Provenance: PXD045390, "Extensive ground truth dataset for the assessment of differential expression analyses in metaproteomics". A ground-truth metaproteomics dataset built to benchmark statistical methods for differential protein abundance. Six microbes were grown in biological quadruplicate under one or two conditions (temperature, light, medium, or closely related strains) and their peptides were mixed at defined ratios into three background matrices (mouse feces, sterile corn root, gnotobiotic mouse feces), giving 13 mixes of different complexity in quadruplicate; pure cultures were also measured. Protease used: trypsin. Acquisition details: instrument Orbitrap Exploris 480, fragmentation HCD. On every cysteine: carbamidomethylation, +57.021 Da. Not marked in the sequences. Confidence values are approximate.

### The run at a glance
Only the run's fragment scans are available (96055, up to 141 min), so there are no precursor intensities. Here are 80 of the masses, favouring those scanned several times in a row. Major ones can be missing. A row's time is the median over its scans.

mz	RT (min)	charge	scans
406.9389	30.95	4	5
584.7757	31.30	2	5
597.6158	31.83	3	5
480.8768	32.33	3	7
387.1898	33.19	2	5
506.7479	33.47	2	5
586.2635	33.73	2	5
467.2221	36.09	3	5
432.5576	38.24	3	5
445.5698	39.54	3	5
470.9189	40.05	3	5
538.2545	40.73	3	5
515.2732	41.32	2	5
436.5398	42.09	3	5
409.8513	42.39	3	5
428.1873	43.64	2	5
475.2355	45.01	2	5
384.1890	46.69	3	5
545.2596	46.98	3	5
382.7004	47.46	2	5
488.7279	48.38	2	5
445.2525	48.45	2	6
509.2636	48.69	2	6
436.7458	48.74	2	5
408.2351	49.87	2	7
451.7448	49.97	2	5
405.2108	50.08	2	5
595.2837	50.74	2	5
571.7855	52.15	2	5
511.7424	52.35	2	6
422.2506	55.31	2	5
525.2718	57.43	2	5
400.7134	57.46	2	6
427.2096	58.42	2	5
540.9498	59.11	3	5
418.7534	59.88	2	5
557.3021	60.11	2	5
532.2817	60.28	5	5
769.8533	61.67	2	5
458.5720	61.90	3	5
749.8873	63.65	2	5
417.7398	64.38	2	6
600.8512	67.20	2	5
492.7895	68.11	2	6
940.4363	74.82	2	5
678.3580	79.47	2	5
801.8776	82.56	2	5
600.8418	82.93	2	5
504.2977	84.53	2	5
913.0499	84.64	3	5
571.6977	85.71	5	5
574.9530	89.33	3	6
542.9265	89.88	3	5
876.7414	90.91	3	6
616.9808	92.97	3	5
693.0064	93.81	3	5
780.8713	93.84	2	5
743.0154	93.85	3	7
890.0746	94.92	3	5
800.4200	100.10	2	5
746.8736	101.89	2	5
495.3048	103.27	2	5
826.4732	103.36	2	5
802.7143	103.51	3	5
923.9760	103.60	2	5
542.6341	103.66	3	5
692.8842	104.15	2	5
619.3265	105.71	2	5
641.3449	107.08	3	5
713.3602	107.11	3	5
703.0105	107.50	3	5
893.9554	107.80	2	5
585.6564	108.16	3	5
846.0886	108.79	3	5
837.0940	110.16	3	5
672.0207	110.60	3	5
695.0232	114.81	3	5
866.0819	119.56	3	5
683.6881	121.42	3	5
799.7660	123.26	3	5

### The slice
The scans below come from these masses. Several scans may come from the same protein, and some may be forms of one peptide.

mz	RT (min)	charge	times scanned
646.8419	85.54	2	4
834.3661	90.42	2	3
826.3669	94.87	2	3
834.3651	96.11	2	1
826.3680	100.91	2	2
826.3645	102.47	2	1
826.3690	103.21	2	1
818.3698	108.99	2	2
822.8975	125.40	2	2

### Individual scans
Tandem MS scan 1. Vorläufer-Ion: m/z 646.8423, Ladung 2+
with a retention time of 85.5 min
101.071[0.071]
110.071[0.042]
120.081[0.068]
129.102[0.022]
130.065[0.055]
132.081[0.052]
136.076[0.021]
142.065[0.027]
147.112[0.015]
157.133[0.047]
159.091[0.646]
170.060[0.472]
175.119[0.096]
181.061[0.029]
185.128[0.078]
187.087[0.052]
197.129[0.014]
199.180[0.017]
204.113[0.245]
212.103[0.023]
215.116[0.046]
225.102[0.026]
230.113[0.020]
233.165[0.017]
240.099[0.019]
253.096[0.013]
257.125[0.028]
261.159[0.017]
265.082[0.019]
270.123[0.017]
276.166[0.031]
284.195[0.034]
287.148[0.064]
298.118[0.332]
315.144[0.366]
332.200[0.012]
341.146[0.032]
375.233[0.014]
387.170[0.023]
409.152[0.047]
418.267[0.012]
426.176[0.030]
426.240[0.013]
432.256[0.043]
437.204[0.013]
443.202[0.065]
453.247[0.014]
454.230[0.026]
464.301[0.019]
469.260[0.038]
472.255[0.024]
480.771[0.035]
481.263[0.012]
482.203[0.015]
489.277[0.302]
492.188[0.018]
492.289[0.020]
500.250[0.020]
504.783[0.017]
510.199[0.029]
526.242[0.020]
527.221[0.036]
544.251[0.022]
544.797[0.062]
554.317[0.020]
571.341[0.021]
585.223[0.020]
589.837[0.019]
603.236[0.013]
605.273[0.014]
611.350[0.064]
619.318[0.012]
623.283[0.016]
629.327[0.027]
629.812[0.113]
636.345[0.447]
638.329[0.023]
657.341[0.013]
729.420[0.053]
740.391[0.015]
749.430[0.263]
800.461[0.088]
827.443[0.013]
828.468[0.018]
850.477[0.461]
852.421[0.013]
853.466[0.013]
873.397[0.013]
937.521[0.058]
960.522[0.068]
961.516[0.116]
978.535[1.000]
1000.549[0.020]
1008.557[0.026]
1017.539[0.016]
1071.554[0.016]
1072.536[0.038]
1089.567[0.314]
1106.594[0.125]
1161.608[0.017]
Candidate peptides:
- WQQTLFGGVTR: firm, 99%
Identified fragments: imm(Q) (101.071); imm(F) (120.081); imm(W) (159.091); y1 (175.119); int(QT-H2O) (212.103); int(QT) (230.113); int(LF-CO) (233.165); int(QQ) (257.125); int(LF) (261.159); y2 (276.166); a2 (287.148); b2-NH3 (298.118); b2 (315.144); y3 (375.233); b3-NH3 (426.176); y4 (432.256); b3 (443.202); y5-NH3 (472.255); y9-H2O^2 (480.771); y9-NH3^2 (481.263); y5 (489.277); b4-H2O (526.242); b4-NH3 (527.221); b4 (544.251); y10-H2O^2 (544.797); y6-NH3 (619.318); y6 (636.345); precursor-NH3^2 (638.329); y7 (749.430); y8 (850.477); y9-H2O (960.522); y9-NH3 (961.516); y9 (978.535); y10-NH3 (1089.567); y10 (1106.594)

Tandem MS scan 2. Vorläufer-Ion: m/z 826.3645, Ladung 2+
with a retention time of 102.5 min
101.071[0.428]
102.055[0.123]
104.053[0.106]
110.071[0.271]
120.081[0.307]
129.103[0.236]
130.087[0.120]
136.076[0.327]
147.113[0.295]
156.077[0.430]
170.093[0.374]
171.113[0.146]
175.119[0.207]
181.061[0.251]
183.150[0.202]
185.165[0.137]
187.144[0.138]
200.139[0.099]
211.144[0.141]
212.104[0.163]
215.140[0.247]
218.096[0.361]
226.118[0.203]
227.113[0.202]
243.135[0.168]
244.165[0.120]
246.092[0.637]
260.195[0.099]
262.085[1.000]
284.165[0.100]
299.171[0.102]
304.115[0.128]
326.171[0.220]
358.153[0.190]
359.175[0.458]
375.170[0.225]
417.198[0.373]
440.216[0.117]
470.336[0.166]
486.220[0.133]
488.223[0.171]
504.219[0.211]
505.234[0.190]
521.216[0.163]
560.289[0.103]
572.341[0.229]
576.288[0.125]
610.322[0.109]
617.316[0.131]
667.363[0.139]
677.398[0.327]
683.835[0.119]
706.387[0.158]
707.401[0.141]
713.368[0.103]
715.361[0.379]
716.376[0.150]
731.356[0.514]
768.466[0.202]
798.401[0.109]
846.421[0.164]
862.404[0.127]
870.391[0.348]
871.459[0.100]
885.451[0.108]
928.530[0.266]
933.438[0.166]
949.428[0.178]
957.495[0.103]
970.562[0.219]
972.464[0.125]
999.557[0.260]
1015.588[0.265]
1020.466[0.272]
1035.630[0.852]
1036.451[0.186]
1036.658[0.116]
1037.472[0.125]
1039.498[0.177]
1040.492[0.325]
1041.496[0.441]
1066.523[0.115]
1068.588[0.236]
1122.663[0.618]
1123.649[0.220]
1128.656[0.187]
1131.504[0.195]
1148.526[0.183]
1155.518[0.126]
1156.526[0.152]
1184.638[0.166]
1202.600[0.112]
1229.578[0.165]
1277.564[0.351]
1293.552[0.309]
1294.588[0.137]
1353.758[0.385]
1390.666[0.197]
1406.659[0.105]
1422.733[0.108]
Candidate peptides:
- NM[+15.9949]IEQSSMPIFMAH: fair, 70%
- NMIEQSSMPIFM[+15.9949]AH: speculative, 20%
- NMIEQSSM[+15.9949]PIFMAH: speculative, 10%
Identified fragments, assuming the first: imm(Q) (101.071); imm(E) (102.055); imm(M) (104.053); imm(H) (110.071); imm(F) (120.081); y1 (156.077); y2 (227.113); b2 (262.085); y3 (358.153); b3 (375.170); b4-CH4SO (440.216); b4 (504.219); int(PIFMA) (560.289); y6 (715.361); y8 (933.438); y9 (1020.466); y10-NH3 (1131.504); y10 (1148.526); y11 (1277.564); b11 (1294.588); y12 (1390.666)

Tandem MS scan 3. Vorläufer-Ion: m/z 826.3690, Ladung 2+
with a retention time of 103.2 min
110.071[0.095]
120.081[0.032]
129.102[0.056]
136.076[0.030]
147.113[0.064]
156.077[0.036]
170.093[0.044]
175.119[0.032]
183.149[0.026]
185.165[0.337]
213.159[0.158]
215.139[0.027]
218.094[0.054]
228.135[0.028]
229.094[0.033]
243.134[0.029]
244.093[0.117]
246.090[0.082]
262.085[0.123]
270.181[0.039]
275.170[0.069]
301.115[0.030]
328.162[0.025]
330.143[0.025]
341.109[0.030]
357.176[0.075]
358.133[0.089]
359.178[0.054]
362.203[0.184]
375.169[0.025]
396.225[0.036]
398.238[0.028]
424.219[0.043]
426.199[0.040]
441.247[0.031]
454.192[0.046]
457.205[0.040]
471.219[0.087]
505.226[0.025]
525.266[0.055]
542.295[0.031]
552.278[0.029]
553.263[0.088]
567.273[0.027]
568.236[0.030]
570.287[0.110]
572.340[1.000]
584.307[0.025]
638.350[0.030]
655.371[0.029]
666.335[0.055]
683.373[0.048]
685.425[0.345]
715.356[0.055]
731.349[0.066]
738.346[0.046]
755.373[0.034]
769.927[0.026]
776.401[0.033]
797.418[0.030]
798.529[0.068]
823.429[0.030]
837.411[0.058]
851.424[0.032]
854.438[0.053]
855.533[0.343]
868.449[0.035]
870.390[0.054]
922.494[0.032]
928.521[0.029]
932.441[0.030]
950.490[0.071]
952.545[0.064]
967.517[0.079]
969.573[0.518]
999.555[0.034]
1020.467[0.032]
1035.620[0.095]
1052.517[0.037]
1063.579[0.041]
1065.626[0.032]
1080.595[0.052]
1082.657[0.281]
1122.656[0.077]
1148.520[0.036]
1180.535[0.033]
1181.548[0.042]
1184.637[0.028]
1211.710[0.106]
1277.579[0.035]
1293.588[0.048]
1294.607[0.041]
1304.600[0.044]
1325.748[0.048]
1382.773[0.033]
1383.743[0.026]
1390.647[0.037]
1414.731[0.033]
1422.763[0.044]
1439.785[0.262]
Candidate peptides:
- NM[+15.9949]IEQSSMPIFMAH: good, 90%
Identified fragments: imm(H) (110.071); imm(F) (120.081); y1 (156.077); b2 (262.085); b3 (375.169); y4 (505.226); y6 (715.356); y9 (1020.467); y10 (1148.520); y11 (1277.579); y12 (1390.647)
Further peaks fit a co-eluting peptide: IVGGNELNGIIPISGAK, charge 2, m/z 826.47; its peaks: y1 (147.113); b2 (213.159); b3 (270.181); y3 (275.170); y4 (362.203); b5 (441.247); b6 (570.287); y6 (572.340); b7 (683.373); y7 (685.425); b8 (797.418); b9 (854.438); y9 (855.533); b10 (967.517); y10 (969.573); y11 (1082.657); y13 (1325.748); y15 (1439.785)

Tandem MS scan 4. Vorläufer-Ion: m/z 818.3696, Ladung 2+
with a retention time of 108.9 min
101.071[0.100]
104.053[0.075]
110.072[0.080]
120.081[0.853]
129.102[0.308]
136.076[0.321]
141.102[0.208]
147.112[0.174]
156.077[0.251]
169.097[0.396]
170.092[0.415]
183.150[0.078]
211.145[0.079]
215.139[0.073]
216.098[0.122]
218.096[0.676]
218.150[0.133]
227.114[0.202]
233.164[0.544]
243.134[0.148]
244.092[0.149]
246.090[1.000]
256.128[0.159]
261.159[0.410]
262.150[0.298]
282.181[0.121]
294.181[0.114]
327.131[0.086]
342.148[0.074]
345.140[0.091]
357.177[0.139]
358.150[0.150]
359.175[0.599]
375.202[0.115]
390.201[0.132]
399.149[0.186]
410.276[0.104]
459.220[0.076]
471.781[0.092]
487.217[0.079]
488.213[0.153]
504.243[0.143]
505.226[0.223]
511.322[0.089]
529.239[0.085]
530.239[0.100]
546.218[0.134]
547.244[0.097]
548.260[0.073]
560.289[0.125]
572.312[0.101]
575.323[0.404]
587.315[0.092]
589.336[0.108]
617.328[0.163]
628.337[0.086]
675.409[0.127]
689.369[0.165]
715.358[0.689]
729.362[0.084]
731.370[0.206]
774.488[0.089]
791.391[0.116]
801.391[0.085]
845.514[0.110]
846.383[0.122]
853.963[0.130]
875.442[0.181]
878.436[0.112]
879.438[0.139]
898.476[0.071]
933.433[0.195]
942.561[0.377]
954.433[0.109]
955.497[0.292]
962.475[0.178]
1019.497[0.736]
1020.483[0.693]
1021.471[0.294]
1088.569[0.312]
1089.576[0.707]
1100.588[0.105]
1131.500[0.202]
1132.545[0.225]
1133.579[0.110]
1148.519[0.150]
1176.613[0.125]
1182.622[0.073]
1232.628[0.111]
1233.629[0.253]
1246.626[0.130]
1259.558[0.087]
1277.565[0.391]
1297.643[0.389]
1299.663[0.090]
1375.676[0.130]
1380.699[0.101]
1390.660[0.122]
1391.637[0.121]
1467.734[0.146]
Compared with scan 3, this peptide measures about 16.00 Da lighter. The peaks in common include scan 3's y1, y4, y6, y10, y11 and y12. Shifted by that mass: scan 3's b2 to 246.090, b3 to 359.175.
Candidate peptides:
- NMIEQSSMPIFMAH: firm, 99%
Identified fragments: imm(Q) (101.071); imm(M) (104.053); imm(H) (110.072); imm(F) (120.081); y1 (156.077); a2 (218.096); y2 (227.114); b2 (246.090); int(EQS-H2O) (327.131); b3-NH3 (342.148); int(EQS) (345.140); y3 (358.150); b3 (359.175); b4 (488.213); y4 (505.226); int(PIFMA) (560.289); y6 (715.358); y8 (933.433); y10 (1148.519); y11-H2O (1259.558); y11 (1277.565); y12 (1390.660)
Further peaks fit a co-eluting peptide: FLENLGSWNPM[+15.9949]LAK, charge 2, m/z 818.41; its peaks: y1 (147.112); y2 (218.150); b2 (261.159); b3 (390.201); b4 (504.243); y5 (575.323); b5 (617.328); y6 (689.369); y7 (875.442); y8 (962.475); y9 (1019.497); y11 (1246.626)

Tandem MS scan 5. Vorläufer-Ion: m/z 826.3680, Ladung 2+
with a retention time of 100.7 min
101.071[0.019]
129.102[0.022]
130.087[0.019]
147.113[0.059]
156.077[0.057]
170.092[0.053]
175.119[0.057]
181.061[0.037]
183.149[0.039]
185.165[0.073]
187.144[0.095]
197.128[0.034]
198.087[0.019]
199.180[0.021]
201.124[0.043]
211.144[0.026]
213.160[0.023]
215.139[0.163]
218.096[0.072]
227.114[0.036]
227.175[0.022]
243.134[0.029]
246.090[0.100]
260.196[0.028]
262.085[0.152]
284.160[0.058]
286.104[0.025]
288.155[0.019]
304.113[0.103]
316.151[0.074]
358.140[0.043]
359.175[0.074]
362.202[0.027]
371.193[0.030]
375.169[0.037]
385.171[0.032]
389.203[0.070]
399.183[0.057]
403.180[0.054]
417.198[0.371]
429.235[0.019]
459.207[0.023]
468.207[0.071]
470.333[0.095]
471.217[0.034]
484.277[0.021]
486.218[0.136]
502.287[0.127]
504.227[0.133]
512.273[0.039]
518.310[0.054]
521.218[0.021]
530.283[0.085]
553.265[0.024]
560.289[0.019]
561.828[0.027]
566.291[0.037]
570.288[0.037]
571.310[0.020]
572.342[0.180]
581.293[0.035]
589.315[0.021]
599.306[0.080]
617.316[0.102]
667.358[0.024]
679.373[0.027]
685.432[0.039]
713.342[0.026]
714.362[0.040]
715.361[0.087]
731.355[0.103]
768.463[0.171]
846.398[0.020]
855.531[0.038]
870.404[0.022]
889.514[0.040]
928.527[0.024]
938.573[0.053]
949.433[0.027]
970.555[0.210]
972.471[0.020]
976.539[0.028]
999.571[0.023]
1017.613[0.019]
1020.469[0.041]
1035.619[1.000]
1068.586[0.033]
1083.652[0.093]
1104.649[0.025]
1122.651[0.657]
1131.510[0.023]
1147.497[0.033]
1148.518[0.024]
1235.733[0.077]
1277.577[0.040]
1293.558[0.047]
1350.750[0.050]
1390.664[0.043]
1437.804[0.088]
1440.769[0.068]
Same precursor as scan 3, but 3 min earlier. Shared peaks include scan 3's b2, b3, y1, y6, y9, y10, y11 and y12.
Candidate peptides:
- NM[+15.9949]IEQSSMPIFMAH: tentative, 60%
- NMIEQSSMPIFM[+15.9949]AH: speculative, 30%
Identified fragments, assuming the first: imm(Q) (101.071); y1 (156.077); b2-CH4SO (198.087); y2 (227.114); b2 (262.085); b3-NH3 (358.140); b3 (375.169); y6 (715.361); y7 (846.398); y9 (1020.469); y10-NH3 (1131.510); b10 (1147.497); y10 (1148.518); y11 (1277.577); y12 (1390.664)
Further peaks fit a co-eluting peptide: ITSDISPIGPSNPLLK, charge 2, m/z 826.47; its peaks: y1 (147.113); b2 (215.139); y2 (260.196); b4 (417.198); y4 (470.333); b5 (530.283); b6 (617.316); b7 (714.362); y7 (768.463); y10 (1035.619); y11 (1122.651); y12 (1235.733)

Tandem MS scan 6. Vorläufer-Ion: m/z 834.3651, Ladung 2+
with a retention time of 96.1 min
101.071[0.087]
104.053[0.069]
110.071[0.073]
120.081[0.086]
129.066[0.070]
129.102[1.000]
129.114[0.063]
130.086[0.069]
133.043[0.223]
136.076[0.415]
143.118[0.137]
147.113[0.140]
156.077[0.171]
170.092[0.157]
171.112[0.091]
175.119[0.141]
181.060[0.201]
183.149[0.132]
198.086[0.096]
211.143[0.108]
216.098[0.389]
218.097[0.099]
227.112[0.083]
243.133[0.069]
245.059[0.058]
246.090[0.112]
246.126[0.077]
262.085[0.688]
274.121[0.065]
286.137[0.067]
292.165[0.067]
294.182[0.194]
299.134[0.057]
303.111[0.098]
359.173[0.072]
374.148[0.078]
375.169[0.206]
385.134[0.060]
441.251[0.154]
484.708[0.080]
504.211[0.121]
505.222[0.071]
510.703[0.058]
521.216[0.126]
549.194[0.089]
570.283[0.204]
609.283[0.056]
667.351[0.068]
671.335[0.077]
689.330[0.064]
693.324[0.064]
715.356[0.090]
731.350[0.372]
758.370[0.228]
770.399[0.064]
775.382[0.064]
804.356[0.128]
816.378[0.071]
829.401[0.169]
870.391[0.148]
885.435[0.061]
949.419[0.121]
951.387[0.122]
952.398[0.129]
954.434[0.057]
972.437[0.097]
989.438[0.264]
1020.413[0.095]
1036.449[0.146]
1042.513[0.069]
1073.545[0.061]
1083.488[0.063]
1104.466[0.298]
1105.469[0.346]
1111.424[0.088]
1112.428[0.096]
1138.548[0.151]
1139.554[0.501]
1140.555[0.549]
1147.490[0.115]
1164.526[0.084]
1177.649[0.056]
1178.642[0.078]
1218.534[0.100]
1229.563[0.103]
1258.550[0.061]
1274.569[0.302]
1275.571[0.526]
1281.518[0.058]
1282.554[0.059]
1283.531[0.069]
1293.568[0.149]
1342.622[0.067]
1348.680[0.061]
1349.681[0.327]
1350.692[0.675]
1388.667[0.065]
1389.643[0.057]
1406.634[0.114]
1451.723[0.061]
Against scan 3, the neutral mass is about 15.99 Da heavier. Shared peaks include that scan's b2, b3 and y1. Moved by the same mass: scan 3's y4 to 521.216, y6 to 731.350, y9 to 1036.449, y10 to 1164.526, y11 to 1293.568.
Candidate peptides:
- NM[+15.9949]IEQSSMPIFM[+15.9949]AH: firm, 98%
Identified fragments: imm(Q) (101.071); imm(M) (104.053); imm(H) (110.071); imm(F) (120.081); y1 (156.077); b2-CH4SO (198.086); y2 (227.112); b2-NH3 (245.059); b2 (262.085); y3 (374.148); b3 (375.169); b4 (504.211); y4 (521.216); y6-CH4SO (667.351); y6 (731.350); y8 (949.419); y9 (1036.449); b10 (1147.490); y10 (1164.526); y11-CH4SO (1229.563); y11-H2O (1275.571); y11 (1293.568); y12-NH3 (1389.643); y12 (1406.634)
Further peaks fit a co-eluting peptide: AGYKPGDDM[+15.9949]CLGLDCASTEFFK, charge 3, m/z 833.36; its peaks: b2 (129.066); y1 (147.113); y2 (294.182); y3 (441.251); y5 (671.335); y6 (758.370); b8 (804.356); b9 (951.387); y8 (989.438); y9 (1104.466); y11 (1274.569); b12 (1281.518)

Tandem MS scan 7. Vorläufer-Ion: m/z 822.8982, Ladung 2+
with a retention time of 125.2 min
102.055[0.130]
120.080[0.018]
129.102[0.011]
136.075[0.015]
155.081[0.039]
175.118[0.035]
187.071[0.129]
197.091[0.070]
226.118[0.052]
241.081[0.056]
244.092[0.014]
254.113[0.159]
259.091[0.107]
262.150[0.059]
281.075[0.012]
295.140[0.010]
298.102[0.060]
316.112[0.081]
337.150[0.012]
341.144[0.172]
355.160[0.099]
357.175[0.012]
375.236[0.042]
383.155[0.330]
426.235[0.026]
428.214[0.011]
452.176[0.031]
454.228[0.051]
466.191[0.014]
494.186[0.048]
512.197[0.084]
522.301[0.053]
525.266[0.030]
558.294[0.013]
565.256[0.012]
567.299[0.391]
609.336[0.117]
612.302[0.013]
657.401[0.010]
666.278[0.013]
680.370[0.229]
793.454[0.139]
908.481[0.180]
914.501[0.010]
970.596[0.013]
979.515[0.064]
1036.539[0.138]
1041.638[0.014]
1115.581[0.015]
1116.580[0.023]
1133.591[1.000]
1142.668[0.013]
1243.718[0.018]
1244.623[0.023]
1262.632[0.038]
Candidate peptides:
- VN[-17.0265]GEEPGADIASFLSR: fair, 75%
Identified fragments: imm(E) (102.055); imm(F) (120.080); int(PG) (155.081); y1 (175.118); int(GE) (187.071); b2 (197.091); a3 (226.118); int(EE-H2O) (241.081); int(GAD) (244.092); b3 (254.113); int(EE) (259.091); y2 (262.150); int(GEE-H2O) (298.102); int(GEE) (316.112); int(PGAD) (341.144); a4 (355.160); int(GADI) (357.175); y3 (375.236); b4 (383.155); int(PGADI) (454.228); b5-H2O (494.186); b5 (512.197); y4 (522.301); int(PGADIA) (525.266); y11-H2O^2 (558.294); y11^2 (567.299); y5 (609.336); y6 (680.370); y7 (793.454); y8 (908.481); y9 (979.515); y10 (1036.539); y11-H2O (1115.581); y11 (1133.591); y12-H2O (1244.623); y12 (1262.632)

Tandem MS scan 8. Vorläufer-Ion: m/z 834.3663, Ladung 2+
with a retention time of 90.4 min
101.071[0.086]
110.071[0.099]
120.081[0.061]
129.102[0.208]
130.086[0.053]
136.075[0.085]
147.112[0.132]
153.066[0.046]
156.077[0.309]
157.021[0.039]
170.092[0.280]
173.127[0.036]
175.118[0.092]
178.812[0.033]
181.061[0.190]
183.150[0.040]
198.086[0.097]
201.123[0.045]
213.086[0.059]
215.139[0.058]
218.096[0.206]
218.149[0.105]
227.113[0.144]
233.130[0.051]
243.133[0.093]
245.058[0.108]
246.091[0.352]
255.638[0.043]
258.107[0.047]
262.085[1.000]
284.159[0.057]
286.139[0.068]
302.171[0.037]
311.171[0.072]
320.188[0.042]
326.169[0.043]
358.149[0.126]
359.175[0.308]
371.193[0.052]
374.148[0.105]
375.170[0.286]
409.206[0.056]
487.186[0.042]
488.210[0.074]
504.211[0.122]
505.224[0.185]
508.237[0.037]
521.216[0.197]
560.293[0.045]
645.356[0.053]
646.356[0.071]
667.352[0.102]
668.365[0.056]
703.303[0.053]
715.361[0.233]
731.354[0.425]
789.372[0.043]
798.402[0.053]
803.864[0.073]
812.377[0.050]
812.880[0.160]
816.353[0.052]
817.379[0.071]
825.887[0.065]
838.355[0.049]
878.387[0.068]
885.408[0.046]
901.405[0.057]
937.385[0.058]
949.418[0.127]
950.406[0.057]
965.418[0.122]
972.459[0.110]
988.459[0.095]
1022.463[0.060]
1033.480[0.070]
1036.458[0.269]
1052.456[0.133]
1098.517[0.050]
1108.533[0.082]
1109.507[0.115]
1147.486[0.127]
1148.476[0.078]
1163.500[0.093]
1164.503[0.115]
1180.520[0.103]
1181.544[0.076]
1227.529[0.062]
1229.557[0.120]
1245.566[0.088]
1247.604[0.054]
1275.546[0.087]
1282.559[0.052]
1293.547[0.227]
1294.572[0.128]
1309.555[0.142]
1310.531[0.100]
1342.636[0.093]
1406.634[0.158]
Same precursor as scan 6, but 6 min earlier. The peaks in common include scan 6's y3, y4, y6, y8, y9, y10, y11 and y12.
Candidate peptides:
- NM[+15.9949]IEQSSMPIFM[+15.9949]AH: good, 95%
Identified fragments: imm(Q) (101.071); imm(H) (110.071); imm(F) (120.081); y1 (156.077); b2-CH4SO (198.086); y2 (227.113); b2-NH3 (245.058); b2 (262.085); b3-CH4SO (311.171); b3-NH3 (358.149); int(IEQ) (371.193); y3 (374.148); b3 (375.170); b4-NH3 (487.186); b4 (504.211); y4 (521.216); y6-CH4SO (667.352); y6 (731.354); b8 (937.385); y8 (949.418); y9-CH4SO (972.459); y9 (1036.458); y10-NH3 (1147.486); y10 (1164.503); y11-CH4SO (1229.557); y11-H2O (1275.546); y11 (1293.547); b11 (1294.572); y12-CH4SO (1342.636); y12 (1406.634)

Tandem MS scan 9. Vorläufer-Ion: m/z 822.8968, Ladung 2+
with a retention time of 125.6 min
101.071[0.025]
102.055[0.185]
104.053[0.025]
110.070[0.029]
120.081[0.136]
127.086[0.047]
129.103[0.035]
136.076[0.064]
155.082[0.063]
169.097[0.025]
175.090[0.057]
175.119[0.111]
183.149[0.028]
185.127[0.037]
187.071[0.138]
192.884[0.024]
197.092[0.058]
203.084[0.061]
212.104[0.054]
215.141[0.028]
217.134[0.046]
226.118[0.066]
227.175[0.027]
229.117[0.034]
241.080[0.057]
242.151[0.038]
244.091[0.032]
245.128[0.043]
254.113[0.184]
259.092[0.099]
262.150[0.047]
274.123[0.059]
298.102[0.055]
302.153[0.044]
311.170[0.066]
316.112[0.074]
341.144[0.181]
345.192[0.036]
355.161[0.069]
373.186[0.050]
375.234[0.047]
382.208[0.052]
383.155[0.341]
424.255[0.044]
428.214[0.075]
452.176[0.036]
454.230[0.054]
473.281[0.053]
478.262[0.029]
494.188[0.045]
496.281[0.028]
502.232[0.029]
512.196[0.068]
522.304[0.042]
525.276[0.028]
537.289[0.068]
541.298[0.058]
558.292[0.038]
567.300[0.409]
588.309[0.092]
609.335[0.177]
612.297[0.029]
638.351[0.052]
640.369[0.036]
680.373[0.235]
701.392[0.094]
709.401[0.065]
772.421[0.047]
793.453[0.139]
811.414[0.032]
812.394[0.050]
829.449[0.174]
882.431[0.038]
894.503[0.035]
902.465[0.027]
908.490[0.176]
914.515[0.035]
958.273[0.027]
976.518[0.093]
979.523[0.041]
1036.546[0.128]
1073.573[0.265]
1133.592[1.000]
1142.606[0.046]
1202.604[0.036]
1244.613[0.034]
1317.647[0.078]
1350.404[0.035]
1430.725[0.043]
Candidate peptides:
- VN[-17.0265]GEEPGADIASFLSR: fair, 75%
Identified fragments: imm(E) (102.055); imm(F) (120.081); int(PG-CO) (127.086); int(PG) (155.082); a2 (169.097); y1 (175.119); int(IA) (185.127); int(GE) (187.071); b2 (197.092); a3 (226.118); int(DI) (229.117); int(EE-H2O) (241.080); int(GAD) (244.091); b3 (254.113); int(EE) (259.092); y2 (262.150); int(GEE-H2O) (298.102); int(GEE) (316.112); int(PGAD) (341.144); a4 (355.161); y3 (375.234); b4 (383.155); int(PGADI) (454.230); b5-H2O (494.188); b5 (512.196); y4 (522.304); y11-H2O^2 (558.292); y11^2 (567.300); y5 (609.335); y6 (680.373); y7 (793.453); y8 (908.490); y9 (979.523); y10 (1036.546); y11 (1133.592); y12-H2O (1244.613)

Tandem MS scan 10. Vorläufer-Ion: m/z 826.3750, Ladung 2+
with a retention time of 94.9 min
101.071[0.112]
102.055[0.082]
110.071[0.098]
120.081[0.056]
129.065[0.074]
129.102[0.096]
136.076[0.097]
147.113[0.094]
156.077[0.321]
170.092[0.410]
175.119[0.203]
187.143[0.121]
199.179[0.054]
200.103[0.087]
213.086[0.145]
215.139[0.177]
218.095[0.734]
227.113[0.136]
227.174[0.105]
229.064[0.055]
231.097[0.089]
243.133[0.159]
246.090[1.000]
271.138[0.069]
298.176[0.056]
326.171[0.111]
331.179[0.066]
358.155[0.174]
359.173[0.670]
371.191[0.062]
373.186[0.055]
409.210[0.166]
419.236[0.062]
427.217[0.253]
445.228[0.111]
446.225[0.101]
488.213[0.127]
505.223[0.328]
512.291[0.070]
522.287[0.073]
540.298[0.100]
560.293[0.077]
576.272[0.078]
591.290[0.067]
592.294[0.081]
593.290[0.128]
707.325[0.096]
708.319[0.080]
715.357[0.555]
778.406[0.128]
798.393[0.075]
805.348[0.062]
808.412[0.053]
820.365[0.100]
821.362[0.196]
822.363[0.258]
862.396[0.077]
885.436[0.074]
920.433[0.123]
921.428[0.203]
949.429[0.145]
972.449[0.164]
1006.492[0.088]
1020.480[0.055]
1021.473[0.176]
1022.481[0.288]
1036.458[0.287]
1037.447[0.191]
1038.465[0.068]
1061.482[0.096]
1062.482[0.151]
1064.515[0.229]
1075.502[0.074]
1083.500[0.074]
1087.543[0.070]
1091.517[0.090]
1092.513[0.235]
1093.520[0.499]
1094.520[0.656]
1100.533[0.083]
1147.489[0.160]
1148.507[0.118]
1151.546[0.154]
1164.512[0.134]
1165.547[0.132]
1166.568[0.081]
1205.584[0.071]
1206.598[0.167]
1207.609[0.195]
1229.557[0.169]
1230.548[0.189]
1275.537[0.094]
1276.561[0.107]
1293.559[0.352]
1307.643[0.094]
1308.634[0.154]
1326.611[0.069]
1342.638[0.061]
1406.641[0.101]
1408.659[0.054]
The same precursor as scan 3, but 8 min earlier. A modification may sit on another residue here, which would move the fragments between the two sites. Shared peaks include scan 3's y1, y4 and y6.
Candidate peptides:
- NMIEQSSM[+15.9949]PIFMAH: good, 90%
Identified fragments: imm(Q) (101.071); imm(E) (102.055); imm(H) (110.071); imm(F) (120.081); y1 (156.077); a2 (218.095); y2 (227.113); b2-NH3 (229.064); b2 (246.090); a3 (331.179); y3 (358.155); b3 (359.173); int(IEQ) (371.191); b4 (488.213); y4 (505.223); int(PIFMA) (560.293); y6 (715.357); y7-CH4SO (798.393); y7 (862.396); y8 (949.429); y9 (1036.458); y10-NH3 (1147.489); y10 (1164.512); y11-CH4SO (1229.557); y11-H2O (1275.537); b11-H2O (1276.561); y11 (1293.559); y12-CH4SO (1342.638); y12 (1406.641)

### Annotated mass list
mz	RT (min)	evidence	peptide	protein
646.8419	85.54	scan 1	WQQTLFGGVTR	Universal stress related protein (Q1MI48)
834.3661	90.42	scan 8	NM[+15.9949]IEQSSMPIFM[+15.9949]AH	Universal stress related protein (Q1MI48)
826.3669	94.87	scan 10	NMIEQSSM[+15.9949]PIFMAH	Universal stress related protein (Q1MI48)
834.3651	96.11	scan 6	NM[+15.9949]IEQSSMPIFM[+15.9949]AH	Universal stress related protein (Q1MI48)
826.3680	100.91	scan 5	NM[+15.9949]IEQSSMPIFMAH (site uncertain)	Universal stress related protein (Q1MI48)
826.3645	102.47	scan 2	NM[+15.9949]IEQSSMPIFMAH (site uncertain)	Universal stress related protein (Q1MI48)
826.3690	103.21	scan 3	NM[+15.9949]IEQSSMPIFMAH	Universal stress related protein (Q1MI48)
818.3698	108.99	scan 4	NMIEQSSMPIFMAH	Universal stress related protein (Q1MI48)
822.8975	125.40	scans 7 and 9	VN[-17.0265]GEEPGADIASFLSR (uncertain)	Universal stress related protein (Q1MI48), if the peptide is right

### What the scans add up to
- Scans 1, 2, 3, 4, 5, 6, 8 and 10: 2 peptides of Universal stress related protein (RL1868, Q1MI48, Rhizobium johnstonii). These scans cover residues 253-277 of its 277 residues. Scans 7 and 9 may belong here too.